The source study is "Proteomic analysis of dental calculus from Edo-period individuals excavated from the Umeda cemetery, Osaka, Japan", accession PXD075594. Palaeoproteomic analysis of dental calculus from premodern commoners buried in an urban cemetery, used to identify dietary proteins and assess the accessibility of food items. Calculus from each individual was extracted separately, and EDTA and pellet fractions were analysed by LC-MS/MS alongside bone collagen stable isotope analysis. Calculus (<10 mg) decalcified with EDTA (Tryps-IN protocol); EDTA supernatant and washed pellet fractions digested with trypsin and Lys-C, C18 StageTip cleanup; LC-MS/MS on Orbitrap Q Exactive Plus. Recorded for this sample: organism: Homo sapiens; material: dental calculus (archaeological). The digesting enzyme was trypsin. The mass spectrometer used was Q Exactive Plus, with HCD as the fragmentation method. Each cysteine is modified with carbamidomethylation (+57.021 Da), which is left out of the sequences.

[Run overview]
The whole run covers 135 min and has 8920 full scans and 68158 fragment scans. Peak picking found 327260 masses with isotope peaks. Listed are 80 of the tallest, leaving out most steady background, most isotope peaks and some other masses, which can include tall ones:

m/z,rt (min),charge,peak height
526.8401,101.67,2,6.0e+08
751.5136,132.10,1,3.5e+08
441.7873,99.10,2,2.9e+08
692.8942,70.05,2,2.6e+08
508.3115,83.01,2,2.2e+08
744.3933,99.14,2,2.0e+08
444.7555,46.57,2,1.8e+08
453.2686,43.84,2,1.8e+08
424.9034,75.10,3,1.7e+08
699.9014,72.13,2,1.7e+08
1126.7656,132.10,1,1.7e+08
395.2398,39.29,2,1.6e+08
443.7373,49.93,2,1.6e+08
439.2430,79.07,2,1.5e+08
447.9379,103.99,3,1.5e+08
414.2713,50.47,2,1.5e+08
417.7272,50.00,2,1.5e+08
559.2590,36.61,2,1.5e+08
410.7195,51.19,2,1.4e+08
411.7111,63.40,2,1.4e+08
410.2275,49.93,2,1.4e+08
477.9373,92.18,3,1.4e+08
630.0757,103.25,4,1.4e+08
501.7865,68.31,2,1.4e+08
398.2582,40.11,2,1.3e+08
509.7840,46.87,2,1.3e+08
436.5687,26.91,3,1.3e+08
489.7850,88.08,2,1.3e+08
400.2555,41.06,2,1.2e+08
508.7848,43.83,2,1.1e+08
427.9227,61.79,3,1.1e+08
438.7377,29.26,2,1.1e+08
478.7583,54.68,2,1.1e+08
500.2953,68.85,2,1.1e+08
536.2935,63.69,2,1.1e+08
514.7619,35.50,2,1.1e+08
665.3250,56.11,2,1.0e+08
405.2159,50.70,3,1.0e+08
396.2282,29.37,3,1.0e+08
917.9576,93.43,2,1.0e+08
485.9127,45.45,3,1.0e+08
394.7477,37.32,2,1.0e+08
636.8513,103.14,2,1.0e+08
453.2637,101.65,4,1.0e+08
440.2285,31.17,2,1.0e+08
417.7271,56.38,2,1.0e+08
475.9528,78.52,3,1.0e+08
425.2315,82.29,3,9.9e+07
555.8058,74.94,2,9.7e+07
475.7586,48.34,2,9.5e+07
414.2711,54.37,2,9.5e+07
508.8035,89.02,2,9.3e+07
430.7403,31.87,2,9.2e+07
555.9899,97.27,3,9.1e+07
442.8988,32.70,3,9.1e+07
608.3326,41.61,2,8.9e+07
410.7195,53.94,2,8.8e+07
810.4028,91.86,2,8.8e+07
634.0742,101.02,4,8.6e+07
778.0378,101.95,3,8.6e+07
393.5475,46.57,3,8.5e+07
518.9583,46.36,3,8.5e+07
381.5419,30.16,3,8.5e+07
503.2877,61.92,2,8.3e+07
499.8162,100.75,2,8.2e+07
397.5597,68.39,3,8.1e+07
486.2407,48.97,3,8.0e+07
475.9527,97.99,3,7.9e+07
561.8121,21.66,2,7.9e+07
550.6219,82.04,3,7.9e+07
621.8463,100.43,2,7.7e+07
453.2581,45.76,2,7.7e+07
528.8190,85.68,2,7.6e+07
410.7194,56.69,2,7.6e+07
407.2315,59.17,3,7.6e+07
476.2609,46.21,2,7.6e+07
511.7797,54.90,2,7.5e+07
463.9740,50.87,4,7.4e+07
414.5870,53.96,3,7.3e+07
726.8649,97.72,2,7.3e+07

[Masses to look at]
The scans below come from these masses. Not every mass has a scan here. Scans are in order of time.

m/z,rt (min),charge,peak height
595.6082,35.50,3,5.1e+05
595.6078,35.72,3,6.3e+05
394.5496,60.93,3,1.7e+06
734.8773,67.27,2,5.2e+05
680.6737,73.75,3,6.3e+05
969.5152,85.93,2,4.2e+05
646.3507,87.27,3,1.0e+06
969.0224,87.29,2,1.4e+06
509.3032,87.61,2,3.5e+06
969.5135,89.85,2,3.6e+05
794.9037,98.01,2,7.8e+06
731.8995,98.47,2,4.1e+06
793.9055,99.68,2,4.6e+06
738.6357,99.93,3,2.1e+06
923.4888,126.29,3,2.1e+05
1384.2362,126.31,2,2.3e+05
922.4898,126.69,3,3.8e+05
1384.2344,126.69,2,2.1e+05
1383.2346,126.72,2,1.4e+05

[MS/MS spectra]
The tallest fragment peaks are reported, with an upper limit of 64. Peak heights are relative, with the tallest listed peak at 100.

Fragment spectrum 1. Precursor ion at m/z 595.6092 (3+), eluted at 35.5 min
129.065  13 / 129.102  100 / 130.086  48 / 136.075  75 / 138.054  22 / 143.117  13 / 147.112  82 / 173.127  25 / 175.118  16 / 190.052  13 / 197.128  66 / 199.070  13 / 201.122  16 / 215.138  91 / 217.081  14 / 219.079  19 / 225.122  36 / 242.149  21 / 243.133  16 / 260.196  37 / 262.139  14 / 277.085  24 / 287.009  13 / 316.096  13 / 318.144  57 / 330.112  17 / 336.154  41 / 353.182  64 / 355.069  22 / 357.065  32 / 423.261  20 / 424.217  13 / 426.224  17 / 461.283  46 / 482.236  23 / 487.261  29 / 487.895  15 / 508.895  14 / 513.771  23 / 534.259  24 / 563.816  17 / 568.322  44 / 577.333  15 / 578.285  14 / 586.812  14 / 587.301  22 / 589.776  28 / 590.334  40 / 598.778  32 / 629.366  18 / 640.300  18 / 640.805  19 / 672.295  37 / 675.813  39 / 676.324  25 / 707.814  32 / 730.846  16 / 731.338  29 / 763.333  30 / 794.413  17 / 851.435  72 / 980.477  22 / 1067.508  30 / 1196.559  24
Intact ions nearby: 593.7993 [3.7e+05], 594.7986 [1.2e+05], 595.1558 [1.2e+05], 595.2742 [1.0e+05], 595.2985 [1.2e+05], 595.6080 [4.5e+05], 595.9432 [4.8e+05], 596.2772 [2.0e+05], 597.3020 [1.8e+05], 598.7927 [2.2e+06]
Matched peaks:
147.112 y1
461.283 y4
794.413 y7
851.435 y8
426.224 y8++
980.477 y9
1067.508 y10
534.259 y10++
1196.559 y11
598.778 y11++
672.295 y12++
707.814 y13++
243.133 b2
129.102 y1-H2O
130.086 y1-NH3
589.776 y11-H2O++
640.300 y12-CH4SO++
675.813 y13-CH4SO++
763.333 y14-NH3++
225.122 b2-H2O
353.182 b3-H2O
424.217 b4-H2O
215.138 a2
199.070 internal ES-H2O
217.081 internal ES
219.079 internal AM(ox)
242.149 internal LQ
277.085 internal M(ox)E
640.805 y12-CH4SO++ isotope
Peptide matches: {"ELQAM(ox)ESEGGFEGRTK": "very high, 99%"}

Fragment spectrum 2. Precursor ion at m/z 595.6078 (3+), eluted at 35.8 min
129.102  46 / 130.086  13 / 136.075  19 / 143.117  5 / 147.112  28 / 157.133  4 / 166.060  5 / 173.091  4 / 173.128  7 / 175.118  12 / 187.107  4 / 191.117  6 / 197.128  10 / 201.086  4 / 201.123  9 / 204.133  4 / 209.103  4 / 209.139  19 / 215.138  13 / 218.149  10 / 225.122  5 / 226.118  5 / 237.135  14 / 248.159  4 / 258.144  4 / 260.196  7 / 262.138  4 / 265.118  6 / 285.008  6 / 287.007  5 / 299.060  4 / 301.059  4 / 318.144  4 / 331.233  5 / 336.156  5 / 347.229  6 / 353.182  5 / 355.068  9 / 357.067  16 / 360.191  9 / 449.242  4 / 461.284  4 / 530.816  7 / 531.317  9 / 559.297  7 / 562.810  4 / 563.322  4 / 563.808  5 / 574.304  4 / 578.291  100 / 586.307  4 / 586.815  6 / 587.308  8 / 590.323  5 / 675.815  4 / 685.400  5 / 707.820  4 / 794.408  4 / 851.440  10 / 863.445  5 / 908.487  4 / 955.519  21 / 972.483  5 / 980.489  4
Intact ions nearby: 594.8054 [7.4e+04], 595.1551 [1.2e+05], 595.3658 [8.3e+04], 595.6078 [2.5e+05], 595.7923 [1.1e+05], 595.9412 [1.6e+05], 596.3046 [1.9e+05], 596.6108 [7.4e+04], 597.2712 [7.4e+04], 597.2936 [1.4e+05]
Same precursor as scan 1 and at about the same time. Recurring here: scan 1's y1, y4, y7, y8, y9 and y13++.
Matched peaks:
147.112 y1
248.159 y2
461.284 y4
590.323 y5
794.408 y7
851.440 y8
980.489 y9
707.820 y13++
129.102 y1-H2O
130.086 y1-NH3
360.191 y6-H2O++
675.815 y13-CH4SO++
225.122 b2-H2O
353.182 b3-H2O
215.138 a2
Peptide matches: {"ELQAM(ox)ESEGGFEGRTK": "very high, 99%"}

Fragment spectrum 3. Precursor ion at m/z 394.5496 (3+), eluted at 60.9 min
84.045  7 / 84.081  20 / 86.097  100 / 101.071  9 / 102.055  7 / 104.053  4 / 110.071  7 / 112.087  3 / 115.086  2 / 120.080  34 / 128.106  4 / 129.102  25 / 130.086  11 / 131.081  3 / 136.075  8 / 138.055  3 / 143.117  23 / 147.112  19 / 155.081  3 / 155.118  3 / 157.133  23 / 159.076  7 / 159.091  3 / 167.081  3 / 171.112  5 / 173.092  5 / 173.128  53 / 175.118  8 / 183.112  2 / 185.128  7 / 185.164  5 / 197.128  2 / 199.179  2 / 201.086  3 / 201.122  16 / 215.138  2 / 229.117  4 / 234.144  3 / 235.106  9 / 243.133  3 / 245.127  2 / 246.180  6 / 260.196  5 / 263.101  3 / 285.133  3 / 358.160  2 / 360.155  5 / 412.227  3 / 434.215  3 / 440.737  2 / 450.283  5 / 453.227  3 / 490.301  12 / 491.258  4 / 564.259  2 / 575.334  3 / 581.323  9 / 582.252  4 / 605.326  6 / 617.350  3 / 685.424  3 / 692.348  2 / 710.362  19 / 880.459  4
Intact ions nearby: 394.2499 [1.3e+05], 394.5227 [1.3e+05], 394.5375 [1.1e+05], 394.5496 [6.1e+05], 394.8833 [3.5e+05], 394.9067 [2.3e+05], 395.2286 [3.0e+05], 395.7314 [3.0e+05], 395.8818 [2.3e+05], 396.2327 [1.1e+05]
Matched peaks:
147.112 y1
450.283 y3
581.323 y4
710.362 y5
412.227 y6++
880.459 y7
440.737 y7++
491.258 y8++
201.122 b2
129.102 y1-H2O
130.086 y1-NH3
692.348 y5-H2O
183.112 b2-H2O
173.128 a2
131.081 internal TG-CO
143.117 internal GI-CO
159.076 internal TG
171.112 internal GI
215.138 internal IE-CO
243.133 internal IE
564.259 internal EMFR
84.045 immonium E-H2O
84.081 immonium K-NH3
86.097 immonium L/I
102.055 immonium E
104.053 immonium M
112.087 immonium R-NH3
120.080 immonium F
Peptide matches: {"TVTGIEMFRK": "very high, 99%"}

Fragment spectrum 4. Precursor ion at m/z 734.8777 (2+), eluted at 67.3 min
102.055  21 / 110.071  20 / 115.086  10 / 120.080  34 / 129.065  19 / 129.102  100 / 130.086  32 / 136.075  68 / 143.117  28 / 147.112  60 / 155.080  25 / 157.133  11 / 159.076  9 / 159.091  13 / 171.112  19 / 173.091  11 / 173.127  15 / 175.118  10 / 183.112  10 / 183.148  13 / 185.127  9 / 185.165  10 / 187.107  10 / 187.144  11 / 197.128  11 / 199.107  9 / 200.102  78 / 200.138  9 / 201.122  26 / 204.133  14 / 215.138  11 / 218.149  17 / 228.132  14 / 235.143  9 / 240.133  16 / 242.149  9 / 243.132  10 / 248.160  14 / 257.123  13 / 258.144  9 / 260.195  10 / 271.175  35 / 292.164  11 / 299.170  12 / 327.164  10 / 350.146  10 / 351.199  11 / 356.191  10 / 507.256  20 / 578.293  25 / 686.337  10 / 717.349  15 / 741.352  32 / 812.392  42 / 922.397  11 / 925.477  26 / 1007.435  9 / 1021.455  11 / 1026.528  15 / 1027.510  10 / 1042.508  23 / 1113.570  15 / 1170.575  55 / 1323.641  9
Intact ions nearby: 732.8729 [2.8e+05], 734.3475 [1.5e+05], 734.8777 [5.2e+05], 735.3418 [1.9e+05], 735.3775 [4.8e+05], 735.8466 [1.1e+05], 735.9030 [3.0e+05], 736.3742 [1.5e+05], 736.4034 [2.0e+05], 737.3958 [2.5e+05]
Matched peaks:
147.112 y1
248.160 y2
507.256 y4
578.293 y5
741.352 y6
812.392 y7
925.477 y8
1026.528 y9
1170.575 y11
129.065 b2
200.102 b3
299.170 b4
356.191 b5
129.102 y1-H2O
130.086 y1-NH3
271.175 a4
143.117 internal AV-CO
157.133 internal LA-CO
171.112 internal AV
173.127 internal VT-CO
183.112 internal VT-H2O
185.127 internal LA
187.144 internal TL-CO
197.128 internal TL-H2O
201.122 internal VT
215.138 internal TL
228.132 internal GAV
136.075 immonium Y
Peptide matches: {"AGAVGSTLAYACVTK": "very high, 99%"}

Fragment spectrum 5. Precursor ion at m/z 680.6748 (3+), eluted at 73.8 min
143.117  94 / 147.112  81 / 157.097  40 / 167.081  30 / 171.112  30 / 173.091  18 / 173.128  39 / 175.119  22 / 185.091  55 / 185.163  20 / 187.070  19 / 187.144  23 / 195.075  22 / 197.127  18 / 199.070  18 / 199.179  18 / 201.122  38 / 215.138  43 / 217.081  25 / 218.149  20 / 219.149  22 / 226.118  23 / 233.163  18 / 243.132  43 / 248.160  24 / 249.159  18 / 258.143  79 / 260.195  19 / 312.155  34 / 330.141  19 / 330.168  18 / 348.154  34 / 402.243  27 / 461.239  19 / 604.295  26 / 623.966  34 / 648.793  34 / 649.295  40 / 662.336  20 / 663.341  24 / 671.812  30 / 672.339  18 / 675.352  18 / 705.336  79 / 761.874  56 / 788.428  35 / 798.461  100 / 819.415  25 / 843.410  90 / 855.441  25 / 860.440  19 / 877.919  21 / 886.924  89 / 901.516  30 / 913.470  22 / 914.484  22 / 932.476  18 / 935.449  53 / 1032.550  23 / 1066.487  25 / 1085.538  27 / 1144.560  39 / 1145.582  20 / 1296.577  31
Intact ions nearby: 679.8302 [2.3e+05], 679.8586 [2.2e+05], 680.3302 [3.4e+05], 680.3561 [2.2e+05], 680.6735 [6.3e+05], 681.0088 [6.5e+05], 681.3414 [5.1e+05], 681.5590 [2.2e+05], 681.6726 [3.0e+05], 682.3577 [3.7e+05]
Matched peaks:
147.112 y1
248.160 y2
1066.487 y9
1296.577 y11
648.793 y11++
705.336 y12++
761.874 y13++
843.410 y14++
886.924 y15++
935.449 y16++
623.966 y16+++
171.112 b2
877.919 y15-H2O++
143.117 a2
330.141 internal PSY-H2O
348.154 internal PSY
461.239 internal IPSY
649.295 y11++ isotope
Peptide matches: {"GIPSYLLTESCRQEGTTK": "very high, 99%"}

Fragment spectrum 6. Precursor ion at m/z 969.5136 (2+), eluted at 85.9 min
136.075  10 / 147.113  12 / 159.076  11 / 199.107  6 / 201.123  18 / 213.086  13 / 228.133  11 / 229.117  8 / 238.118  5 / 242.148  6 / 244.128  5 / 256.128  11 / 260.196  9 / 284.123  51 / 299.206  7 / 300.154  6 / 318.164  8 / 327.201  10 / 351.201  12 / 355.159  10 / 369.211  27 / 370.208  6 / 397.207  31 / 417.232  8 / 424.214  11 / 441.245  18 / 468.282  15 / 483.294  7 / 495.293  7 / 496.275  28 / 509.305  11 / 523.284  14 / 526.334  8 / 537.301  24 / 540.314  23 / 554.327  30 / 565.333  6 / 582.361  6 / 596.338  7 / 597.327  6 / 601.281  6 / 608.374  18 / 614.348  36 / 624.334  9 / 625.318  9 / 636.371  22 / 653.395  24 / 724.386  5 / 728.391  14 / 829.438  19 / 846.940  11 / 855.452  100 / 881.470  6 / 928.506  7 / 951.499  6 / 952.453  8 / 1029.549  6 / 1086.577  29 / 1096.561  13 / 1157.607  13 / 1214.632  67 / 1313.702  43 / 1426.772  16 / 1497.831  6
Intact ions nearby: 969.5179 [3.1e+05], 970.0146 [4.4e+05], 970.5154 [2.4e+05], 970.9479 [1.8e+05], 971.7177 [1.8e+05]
Matched peaks:
147.113 y1
260.196 y2
614.348 y5
728.391 y6
829.438 y7
928.506 y8
1029.549 y9
1086.577 y10
1157.607 y11
1214.632 y12
1313.702 y13
1426.772 y14
1497.831 y15
855.452 y17++
229.117 b2
625.318 b6
724.386 b7
596.338 y5-H2O
597.327 y5-NH3
846.940 y17-NH3++
201.123 a2
159.076 internal GT
213.086 internal PN(deam)
228.133 internal VGA
242.148 internal QL
284.123 internal PN(deam)A
300.154 internal N(deam)AI
355.159 internal PEQ
397.207 internal PN(deam)AI
496.275 internal PN(deam)AIV
Peptide matches: {"EVPN(deam)AIVGAGTVTNPEQLK": "high, 95%"}

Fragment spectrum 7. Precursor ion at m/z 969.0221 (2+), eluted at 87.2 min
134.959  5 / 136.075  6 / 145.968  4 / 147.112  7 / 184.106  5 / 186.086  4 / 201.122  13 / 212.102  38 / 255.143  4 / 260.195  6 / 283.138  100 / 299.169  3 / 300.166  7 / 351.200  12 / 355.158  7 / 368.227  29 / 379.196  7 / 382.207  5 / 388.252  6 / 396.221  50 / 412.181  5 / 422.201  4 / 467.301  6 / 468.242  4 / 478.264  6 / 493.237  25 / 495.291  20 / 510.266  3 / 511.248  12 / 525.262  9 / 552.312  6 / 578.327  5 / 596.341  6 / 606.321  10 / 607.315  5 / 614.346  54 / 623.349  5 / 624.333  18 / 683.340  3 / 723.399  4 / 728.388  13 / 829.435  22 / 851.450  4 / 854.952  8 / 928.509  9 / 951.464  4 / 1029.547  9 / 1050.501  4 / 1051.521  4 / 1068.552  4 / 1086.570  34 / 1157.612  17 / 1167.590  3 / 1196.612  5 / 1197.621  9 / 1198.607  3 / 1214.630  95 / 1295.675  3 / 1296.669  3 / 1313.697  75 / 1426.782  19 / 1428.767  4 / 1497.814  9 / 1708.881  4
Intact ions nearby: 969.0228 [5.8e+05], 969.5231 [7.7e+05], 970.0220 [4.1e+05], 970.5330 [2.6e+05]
Compared with scan 6, the neutral mass is about 0.98 Da lighter. The peaks in common include that scan's y8, y9, y10, y11, y12, y13, y14 and y15. Shifted by that mass, divided by the ion's charge: that scan's b6 to 624.333, b7 to 723.399, y17++ to 854.952.
Matched peaks:
147.112 y1
260.195 y2
388.252 y3
614.346 y5
728.388 y6
829.435 y7
928.509 y8
1029.547 y9
1086.570 y10
1157.612 y11
1214.630 y12
1313.697 y13
1426.782 y14
1497.814 y15
854.952 y17++
511.248 b5
624.333 b6
723.399 b7
851.450 b9
596.341 y5-H2O
1068.552 y10-H2O
1196.612 y12-H2O
1295.675 y13-H2O
1296.669 y13-NH3
422.201 b4-H2O
493.237 b5-H2O
606.321 b6-H2O
201.122 a2
184.106 internal PN-CO
186.086 internal NA
212.102 internal PN
283.138 internal PNA
299.169 internal NAI
355.158 internal PEQ
382.207 internal VPNA
396.221 internal PNAI
468.242 internal PEQL
495.291 internal PNAIV
552.312 internal PNAIVG
Peptide matches: {"EVPNAIVGAGTVTNPEQLK": "very high, 99%"}

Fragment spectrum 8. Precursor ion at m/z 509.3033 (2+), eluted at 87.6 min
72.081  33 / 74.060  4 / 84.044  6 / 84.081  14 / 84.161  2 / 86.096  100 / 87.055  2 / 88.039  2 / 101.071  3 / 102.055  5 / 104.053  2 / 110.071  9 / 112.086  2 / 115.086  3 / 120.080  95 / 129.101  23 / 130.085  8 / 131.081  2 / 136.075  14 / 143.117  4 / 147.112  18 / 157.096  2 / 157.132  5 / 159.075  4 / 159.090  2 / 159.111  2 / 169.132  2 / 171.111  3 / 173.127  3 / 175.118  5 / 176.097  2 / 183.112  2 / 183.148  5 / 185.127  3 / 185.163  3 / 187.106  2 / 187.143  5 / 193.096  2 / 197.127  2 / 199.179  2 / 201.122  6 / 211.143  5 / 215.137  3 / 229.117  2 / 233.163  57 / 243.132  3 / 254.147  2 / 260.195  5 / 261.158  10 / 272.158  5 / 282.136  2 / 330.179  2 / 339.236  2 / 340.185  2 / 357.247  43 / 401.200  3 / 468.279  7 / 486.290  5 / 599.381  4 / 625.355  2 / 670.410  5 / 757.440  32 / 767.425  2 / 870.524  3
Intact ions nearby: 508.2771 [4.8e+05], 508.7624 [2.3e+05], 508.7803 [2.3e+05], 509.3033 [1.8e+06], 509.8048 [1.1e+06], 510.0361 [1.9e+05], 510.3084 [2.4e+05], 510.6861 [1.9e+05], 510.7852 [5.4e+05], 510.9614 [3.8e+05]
Matched peaks:
147.112 y1
260.195 y2
357.247 y3
486.290 y4
670.410 y6
757.440 y7
870.524 y8
261.158 b2
129.101 y1-H2O
130.085 y1-NH3
339.236 y3-H2O
468.279 y4-H2O
330.179 b3-H2O
233.163 a2
131.081 internal SA-CO
157.132 internal AI-CO
159.075 internal SA
173.127 internal LS-CO
183.112 internal LS-H2O
183.148 internal PL-CO
185.127 internal AI
201.122 internal LS
211.143 internal PL
215.137 internal IE-CO
243.132 internal IE
254.147 internal LSA-H2O
272.158 internal LSA
340.185 internal IEP
401.200 internal SAIE
84.044 immonium E-H2O
84.081 immonium K-NH3
86.096 immonium L/I
102.055 immonium E
120.080 immonium F
Peptide matches: {"FLSAIEPLK": "very high, 99%"}

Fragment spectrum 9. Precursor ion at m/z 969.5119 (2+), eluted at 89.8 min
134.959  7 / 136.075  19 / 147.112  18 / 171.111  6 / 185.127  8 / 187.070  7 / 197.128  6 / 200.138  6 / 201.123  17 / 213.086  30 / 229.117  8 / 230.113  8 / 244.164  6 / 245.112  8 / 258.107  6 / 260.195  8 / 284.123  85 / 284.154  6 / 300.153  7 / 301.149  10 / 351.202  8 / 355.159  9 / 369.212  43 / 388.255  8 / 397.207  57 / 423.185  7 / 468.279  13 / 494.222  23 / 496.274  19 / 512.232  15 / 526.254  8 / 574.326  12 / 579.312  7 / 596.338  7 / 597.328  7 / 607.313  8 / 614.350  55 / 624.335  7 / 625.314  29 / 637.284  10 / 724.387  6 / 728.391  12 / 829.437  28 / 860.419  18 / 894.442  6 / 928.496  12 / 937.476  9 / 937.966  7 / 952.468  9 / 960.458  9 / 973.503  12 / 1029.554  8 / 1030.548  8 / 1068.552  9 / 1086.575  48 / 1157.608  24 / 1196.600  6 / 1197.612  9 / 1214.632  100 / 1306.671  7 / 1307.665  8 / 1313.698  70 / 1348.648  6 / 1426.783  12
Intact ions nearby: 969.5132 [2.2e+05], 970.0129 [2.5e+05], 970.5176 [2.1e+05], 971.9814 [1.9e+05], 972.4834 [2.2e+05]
The same precursor as scan 6, but 4 min later. The peaks in common include that scan's y7, y8, y9, y10, y11, y12, y13 and y14.
Matched peaks:
147.112 y1
260.195 y2
388.255 y3
614.350 y5
728.391 y6
829.437 y7
928.496 y8
1029.554 y9
1086.575 y10
1157.608 y11
579.312 y11++
1214.632 y12
1313.698 y13
1426.783 y14
229.117 b2
512.232 b5
625.314 b6
724.387 b7
596.338 y5-H2O
597.328 y5-NH3
1068.552 y10-H2O
1197.612 y12-NH3
423.185 b4-H2O
494.222 b5-H2O
607.313 b6-H2O
1306.671 b14-H2O
201.123 a2
185.127 internal AI
187.070 internal N(deam)A
197.128 internal VP
213.086 internal PN(deam)
230.113 internal AGT
258.107 internal EQ
284.123 internal PN(deam)A
300.153 internal N(deam)AI
355.159 internal PEQ
397.207 internal PN(deam)AI
496.274 internal PN(deam)AIV
1307.665 b14-H2O isotope
Peptide matches: {"EVPN(deam)AIVGAGTVTNPEQLK": "very high, 98%"}

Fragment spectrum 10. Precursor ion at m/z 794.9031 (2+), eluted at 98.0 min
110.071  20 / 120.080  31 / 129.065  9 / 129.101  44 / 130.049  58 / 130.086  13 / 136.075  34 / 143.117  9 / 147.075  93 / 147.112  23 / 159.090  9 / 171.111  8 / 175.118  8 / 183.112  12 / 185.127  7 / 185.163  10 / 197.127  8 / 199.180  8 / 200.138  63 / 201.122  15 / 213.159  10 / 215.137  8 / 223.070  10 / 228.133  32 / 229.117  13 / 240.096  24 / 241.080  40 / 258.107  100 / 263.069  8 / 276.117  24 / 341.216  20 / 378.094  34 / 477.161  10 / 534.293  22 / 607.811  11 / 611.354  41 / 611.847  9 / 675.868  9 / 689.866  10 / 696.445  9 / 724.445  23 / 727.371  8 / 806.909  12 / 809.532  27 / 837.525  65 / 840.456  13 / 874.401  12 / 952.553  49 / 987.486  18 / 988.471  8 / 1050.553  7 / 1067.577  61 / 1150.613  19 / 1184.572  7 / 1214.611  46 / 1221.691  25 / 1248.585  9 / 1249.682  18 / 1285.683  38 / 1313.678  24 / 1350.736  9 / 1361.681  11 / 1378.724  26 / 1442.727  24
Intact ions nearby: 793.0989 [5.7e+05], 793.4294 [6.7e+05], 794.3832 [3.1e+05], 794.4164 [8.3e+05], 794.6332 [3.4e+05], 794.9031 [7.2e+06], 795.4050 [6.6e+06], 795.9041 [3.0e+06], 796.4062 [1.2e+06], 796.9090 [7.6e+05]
Matched peaks:
147.075 y1
276.117 y2
1248.585 y10
228.133 b2
341.216 b3
611.354 b5
724.445 b6
837.525 b7
952.553 b8
1067.577 b9
534.293 b9++
1214.611 b10
607.811 b10++
1313.678 b11
1442.727 b12
129.065 y1-H2O
130.049 y1-NH3
258.107 y2-H2O
1050.553 b9-NH3
1150.613 b10-CH4SO
1249.682 b11-CH4SO
1378.724 b12-CH4SO
200.138 a2
696.445 a6
809.532 a7
1285.683 a11
201.122 internal ID-CO
229.117 internal ID
263.069 internal DM(ox)
378.094 internal DDM(ox)
477.161 internal DDM(ox)V
Peptide matches: {"NLLNRIIDDM(ox)VEQ": "very high, 99%"}

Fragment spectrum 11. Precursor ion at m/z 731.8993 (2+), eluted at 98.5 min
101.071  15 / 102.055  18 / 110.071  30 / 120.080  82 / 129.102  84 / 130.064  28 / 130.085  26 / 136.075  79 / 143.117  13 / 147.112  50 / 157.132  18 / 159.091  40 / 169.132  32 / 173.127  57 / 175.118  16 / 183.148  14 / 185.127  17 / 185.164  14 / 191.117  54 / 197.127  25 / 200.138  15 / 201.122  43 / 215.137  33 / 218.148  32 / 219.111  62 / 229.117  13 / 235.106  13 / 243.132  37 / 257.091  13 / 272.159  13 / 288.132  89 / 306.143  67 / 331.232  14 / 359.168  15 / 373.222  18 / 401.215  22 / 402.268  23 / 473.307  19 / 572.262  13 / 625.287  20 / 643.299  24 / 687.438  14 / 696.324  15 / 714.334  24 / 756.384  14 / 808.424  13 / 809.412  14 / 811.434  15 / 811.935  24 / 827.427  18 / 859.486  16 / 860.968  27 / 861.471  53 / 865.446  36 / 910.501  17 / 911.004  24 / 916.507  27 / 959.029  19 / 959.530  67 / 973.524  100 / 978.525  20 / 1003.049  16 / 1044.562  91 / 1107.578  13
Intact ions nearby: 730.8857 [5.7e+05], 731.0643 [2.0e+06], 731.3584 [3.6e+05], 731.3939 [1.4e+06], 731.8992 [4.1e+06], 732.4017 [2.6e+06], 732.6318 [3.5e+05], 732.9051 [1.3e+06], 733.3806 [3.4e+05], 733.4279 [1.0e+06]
Matched peaks:
147.112 y1
218.148 y2
331.232 y3
402.268 y4
473.307 y5
687.438 y7
859.486 y9
916.507 y10
973.524 y11
1044.562 y12
219.111 b2
306.143 b3
129.102 y1-H2O
130.085 y1-NH3
200.138 y2-H2O
201.122 y2-NH3
288.132 b3-H2O
401.215 b4-H2O
191.117 a2
157.132 internal IA-CO
185.127 internal IA
197.127 internal TL-H2O
215.137 internal TL
235.106 internal FS
272.159 internal SIA
120.080 immonium F
Peptide matches: {"AFSIAGGGDTLAAIAK": "very high, 99%"}

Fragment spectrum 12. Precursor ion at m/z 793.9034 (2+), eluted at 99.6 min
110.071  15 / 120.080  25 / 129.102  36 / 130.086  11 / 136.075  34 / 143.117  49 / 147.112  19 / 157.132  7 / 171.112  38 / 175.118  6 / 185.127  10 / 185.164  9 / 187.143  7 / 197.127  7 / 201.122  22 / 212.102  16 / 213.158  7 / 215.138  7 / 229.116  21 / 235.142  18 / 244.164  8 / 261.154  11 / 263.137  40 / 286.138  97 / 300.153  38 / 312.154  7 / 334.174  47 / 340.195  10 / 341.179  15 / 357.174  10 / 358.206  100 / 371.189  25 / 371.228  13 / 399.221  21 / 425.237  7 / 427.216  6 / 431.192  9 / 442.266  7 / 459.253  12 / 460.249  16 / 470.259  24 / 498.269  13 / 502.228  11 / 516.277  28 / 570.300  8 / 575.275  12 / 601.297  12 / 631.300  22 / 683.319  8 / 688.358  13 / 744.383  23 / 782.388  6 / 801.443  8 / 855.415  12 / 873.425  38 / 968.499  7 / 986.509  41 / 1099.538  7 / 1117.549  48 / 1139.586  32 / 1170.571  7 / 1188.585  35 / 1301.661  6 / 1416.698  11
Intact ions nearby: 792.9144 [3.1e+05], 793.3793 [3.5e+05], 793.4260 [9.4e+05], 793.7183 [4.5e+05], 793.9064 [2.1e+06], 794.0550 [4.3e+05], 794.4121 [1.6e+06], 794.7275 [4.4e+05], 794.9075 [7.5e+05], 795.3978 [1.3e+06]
Matched peaks:
147.112 y1
261.154 y2
358.206 y3
459.253 y4
516.277 y5
631.300 y6
744.383 y7
873.425 y8
986.509 y9
1117.549 y10
1188.585 y11
1301.661 y12
1416.698 y13
171.112 b2
286.138 b3
399.221 b4
470.259 b5
601.297 b6
129.102 y1-H2O
130.086 y1-NH3
340.195 y3-H2O
341.179 y3-NH3
855.415 y8-H2O
968.499 y9-H2O
1099.538 y10-H2O
1170.571 y11-H2O
143.117 a2
371.228 a4
442.266 a5
157.132 internal LA-CO
185.127 internal LA
201.122 internal DL-CO
212.102 internal PN
229.116 internal DL
300.153 internal DLA
431.192 internal DLAM
Peptide matches: {"AVDLAMIELDGTPNK": "high, 90%"}
Further peaks fit a co-eluting peptide: ATDSAVLHDYDGSFVILDSTPR (3+, m/z 793.72): y1 175.118, y4 460.249, y5 575.275, y6 688.358, y7 801.443

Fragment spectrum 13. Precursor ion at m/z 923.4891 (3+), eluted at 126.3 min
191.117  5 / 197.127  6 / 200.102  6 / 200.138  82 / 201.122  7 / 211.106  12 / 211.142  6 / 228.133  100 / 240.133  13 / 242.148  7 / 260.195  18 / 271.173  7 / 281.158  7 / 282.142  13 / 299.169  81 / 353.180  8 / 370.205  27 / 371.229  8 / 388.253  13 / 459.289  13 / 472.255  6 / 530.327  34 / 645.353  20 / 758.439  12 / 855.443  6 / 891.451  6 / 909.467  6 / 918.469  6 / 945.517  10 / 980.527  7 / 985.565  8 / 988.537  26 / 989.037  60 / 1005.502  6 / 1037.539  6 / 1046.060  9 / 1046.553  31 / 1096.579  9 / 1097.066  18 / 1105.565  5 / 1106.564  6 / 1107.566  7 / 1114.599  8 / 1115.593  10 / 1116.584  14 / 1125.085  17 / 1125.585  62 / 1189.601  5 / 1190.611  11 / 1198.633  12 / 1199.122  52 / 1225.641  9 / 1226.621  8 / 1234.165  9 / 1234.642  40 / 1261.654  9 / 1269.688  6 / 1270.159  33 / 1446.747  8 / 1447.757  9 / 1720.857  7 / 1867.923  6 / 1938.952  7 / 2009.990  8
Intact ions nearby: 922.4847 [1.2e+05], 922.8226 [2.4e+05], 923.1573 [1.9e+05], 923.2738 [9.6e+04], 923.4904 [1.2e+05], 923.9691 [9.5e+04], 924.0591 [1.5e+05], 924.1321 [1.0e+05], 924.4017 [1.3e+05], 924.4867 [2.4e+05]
Matched peaks:
260.195 y2
388.253 y3
459.289 y4
530.327 y5
645.353 y6
758.439 y7
985.565 y9
1114.599 y10
945.517 y16++
989.037 y17++
1046.553 y18++
1097.066 y19++
1125.585 y20++
1199.122 y21++
1234.642 y22++
1270.159 y23++
228.133 b2
299.169 b3
370.205 b4
891.451 b16++
371.229 y3-NH3
1096.579 y10-H2O
980.527 y17-NH3++
1037.539 y18-H2O++
1116.584 y20-H2O++
1190.611 y21-NH3++
1225.641 y22-H2O++
1261.654 y23-NH3++
211.106 b2-NH3
281.158 b3-H2O
282.142 b3-NH3
353.180 b4-NH3
200.138 a2
271.173 a3
200.102 internal AQ
242.148 internal QL
1115.593 y10 isotope
Peptide matches: {"NLAAFGTDSYIRTQ(deam)LENLIDAAQLK with an M+2 precursor": "high, 85%", "something unlisted": "very low, 15%"}

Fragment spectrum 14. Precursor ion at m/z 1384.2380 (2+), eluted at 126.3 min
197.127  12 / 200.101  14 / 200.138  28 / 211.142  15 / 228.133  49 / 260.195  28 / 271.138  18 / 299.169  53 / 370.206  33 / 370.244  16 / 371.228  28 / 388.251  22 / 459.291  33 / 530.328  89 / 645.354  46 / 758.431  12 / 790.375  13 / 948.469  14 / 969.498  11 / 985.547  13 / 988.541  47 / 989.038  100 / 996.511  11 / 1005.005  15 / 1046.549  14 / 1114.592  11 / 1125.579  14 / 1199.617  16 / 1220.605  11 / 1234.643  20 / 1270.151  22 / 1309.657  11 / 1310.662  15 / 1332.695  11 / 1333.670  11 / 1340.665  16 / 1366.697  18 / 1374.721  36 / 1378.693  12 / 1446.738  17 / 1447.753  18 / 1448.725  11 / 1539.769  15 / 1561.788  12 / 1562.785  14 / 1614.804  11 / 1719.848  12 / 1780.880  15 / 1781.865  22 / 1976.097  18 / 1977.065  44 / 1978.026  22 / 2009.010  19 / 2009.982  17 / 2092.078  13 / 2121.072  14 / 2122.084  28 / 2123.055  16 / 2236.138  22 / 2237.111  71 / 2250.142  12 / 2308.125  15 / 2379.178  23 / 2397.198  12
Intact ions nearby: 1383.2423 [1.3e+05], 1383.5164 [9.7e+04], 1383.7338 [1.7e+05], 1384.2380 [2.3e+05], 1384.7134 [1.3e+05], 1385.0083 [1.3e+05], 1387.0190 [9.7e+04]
Matched peaks:
260.195 y2
388.251 y3
459.291 y4
530.328 y5
645.354 y6
758.431 y7
1114.592 y10
1977.065 y17
989.038 y17++
2092.078 y18
1046.549 y18++
2250.142 y20
1125.579 y20++
2397.198 y21
1234.643 y22++
1270.151 y23++
228.133 b2
299.169 b3
370.206 b4
790.375 b8
1309.657 b12
1539.769 b14
1781.865 b16
948.469 b17++
2009.010 b18
1005.005 b18++
2122.084 b19
2237.111 b20
2308.125 b21
2379.178 b22
1310.662 b24++
370.244 y3-H2O
371.228 y3-NH3
200.138 a2
1374.721 p-H2O++
200.101 internal AQ
271.138 internal AAQ
Peptide matches: {"NLAAFGTDSYIRTQ(deam)LENLIDAAQLK with an M+1 precursor": "high, 90%"}

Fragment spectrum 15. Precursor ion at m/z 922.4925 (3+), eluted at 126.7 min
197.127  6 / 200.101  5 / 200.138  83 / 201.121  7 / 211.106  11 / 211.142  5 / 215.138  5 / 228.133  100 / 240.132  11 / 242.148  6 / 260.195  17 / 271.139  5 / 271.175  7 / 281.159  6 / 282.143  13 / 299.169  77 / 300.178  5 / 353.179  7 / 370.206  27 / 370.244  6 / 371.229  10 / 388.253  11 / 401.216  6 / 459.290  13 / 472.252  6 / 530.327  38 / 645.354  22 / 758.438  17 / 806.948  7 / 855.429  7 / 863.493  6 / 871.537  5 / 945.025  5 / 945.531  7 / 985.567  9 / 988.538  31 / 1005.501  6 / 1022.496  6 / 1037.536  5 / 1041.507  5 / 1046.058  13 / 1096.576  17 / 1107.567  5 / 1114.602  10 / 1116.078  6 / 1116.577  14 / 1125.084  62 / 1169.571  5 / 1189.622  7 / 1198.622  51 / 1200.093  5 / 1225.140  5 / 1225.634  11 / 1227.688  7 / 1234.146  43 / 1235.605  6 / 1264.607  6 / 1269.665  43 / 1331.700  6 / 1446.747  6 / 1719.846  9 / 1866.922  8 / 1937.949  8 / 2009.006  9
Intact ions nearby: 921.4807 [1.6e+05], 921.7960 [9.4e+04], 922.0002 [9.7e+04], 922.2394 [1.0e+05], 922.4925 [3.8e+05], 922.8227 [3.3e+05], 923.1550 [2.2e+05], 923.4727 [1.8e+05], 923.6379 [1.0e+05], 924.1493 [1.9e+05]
Matched peaks:
260.195 y2
388.253 y3
459.290 y4
530.327 y5
645.354 y6
758.438 y7
985.567 y9
1114.602 y10
1227.688 y11
806.948 y14++
863.493 y15++
945.025 y16++
988.538 y17++
1046.058 y18++
1096.576 y19++
1125.084 y20++
1198.622 y21++
1234.146 y22++
1269.665 y23++
228.133 b2
299.169 b3
370.206 b4
370.244 y3-H2O
371.229 y3-NH3
1037.536 y18-NH3++
1116.078 y20-H2O++
1116.577 y20-NH3++
1189.622 y21-H2O++
1225.140 y22-H2O++
1225.634 y22-NH3++
211.106 b2-NH3
281.159 b3-H2O
282.143 b3-NH3
353.179 b4-NH3
200.138 a2
271.175 a3
200.101 internal AQ
242.148 internal QL
271.139 internal AAQ
945.531 y16++ isotope
Peptide matches: {"NLAAFGTDSYIRTQLENLIDAAQLK": "high, 90%"}

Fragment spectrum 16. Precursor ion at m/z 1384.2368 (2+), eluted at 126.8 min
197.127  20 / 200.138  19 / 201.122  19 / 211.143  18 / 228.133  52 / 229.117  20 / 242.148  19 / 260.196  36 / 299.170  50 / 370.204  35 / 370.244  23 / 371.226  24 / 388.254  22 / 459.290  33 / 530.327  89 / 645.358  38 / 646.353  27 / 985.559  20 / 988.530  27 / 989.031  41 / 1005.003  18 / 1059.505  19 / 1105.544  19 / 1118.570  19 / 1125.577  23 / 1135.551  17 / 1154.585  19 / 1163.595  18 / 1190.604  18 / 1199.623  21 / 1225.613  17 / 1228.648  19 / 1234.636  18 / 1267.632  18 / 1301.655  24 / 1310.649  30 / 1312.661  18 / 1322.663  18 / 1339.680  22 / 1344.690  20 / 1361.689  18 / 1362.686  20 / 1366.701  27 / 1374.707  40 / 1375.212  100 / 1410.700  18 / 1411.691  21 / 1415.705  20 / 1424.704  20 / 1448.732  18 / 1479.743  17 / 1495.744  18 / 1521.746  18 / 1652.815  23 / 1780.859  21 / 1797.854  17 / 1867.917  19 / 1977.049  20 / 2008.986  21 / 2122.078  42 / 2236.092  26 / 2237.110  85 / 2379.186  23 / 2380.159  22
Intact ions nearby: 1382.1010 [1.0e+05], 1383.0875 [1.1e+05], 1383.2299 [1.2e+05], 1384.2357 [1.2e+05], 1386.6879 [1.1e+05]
Matched peaks:
260.196 y2
388.254 y3
459.290 y4
530.327 y5
645.358 y6
985.559 y9
1977.049 y17
989.031 y17++
1125.577 y20++
1234.636 y22++
228.133 b2
299.170 b3
370.204 b4
1410.700 b13
1652.815 b15
2008.986 b18
1005.003 b18++
2122.078 b19
2237.110 b20
1154.585 b21++
2379.186 b22
1310.649 b24++
370.244 y3-H2O
371.226 y3-NH3
2380.159 y21-NH3
1190.604 y21-NH3++
1225.613 y22-H2O++
1135.551 b11-H2O
1521.746 b14-H2O
1301.655 b24-H2O++
200.138 a2
1374.707 p-H2O++
1375.212 p-NH3++
201.122 internal ID-CO
229.117 internal ID
242.148 internal QL
1411.691 b13 isotope
Peptide matches: {"NLAAFGTDSYIRTQ(deam)LENLIDAAQLK with an M+1 precursor": "high, 90%"}

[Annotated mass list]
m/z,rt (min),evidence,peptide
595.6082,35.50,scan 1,ELQAM(ox)ESEGGFEGRTK
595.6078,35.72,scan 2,ELQAM(ox)ESEGGFEGRTK
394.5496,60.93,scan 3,TVTGIEMFRK
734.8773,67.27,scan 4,AGAVGSTLAYACVTK
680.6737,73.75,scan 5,GIPSYLLTESCRQEGTTK
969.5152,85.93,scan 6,EVPN(deam)AIVGAGTVTNPEQLK
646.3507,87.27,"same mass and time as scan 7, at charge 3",EVPNAIVGAGTVTNPEQLK
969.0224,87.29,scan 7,EVPNAIVGAGTVTNPEQLK
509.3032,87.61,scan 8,FLSAIEPLK
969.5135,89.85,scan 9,EVPN(deam)AIVGAGTVTNPEQLK
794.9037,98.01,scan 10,NLLNRIIDDM(ox)VEQ
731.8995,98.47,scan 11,AFSIAGGGDTLAAIAK
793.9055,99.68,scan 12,AVDLAMIELDGTPNK
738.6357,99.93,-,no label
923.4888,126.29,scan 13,NLAAFGTDSYIRTQ(deam)LENLIDAAQLK with an M+2 precursor
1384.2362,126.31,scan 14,NLAAFGTDSYIRTQ(deam)LENLIDAAQLK with an M+1 precursor
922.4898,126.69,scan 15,NLAAFGTDSYIRTQLENLIDAAQLK
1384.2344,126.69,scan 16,NLAAFGTDSYIRTQ(deam)LENLIDAAQLK with an M+1 precursor
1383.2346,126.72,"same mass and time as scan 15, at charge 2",NLAAFGTDSYIRTQLENLIDAAQLK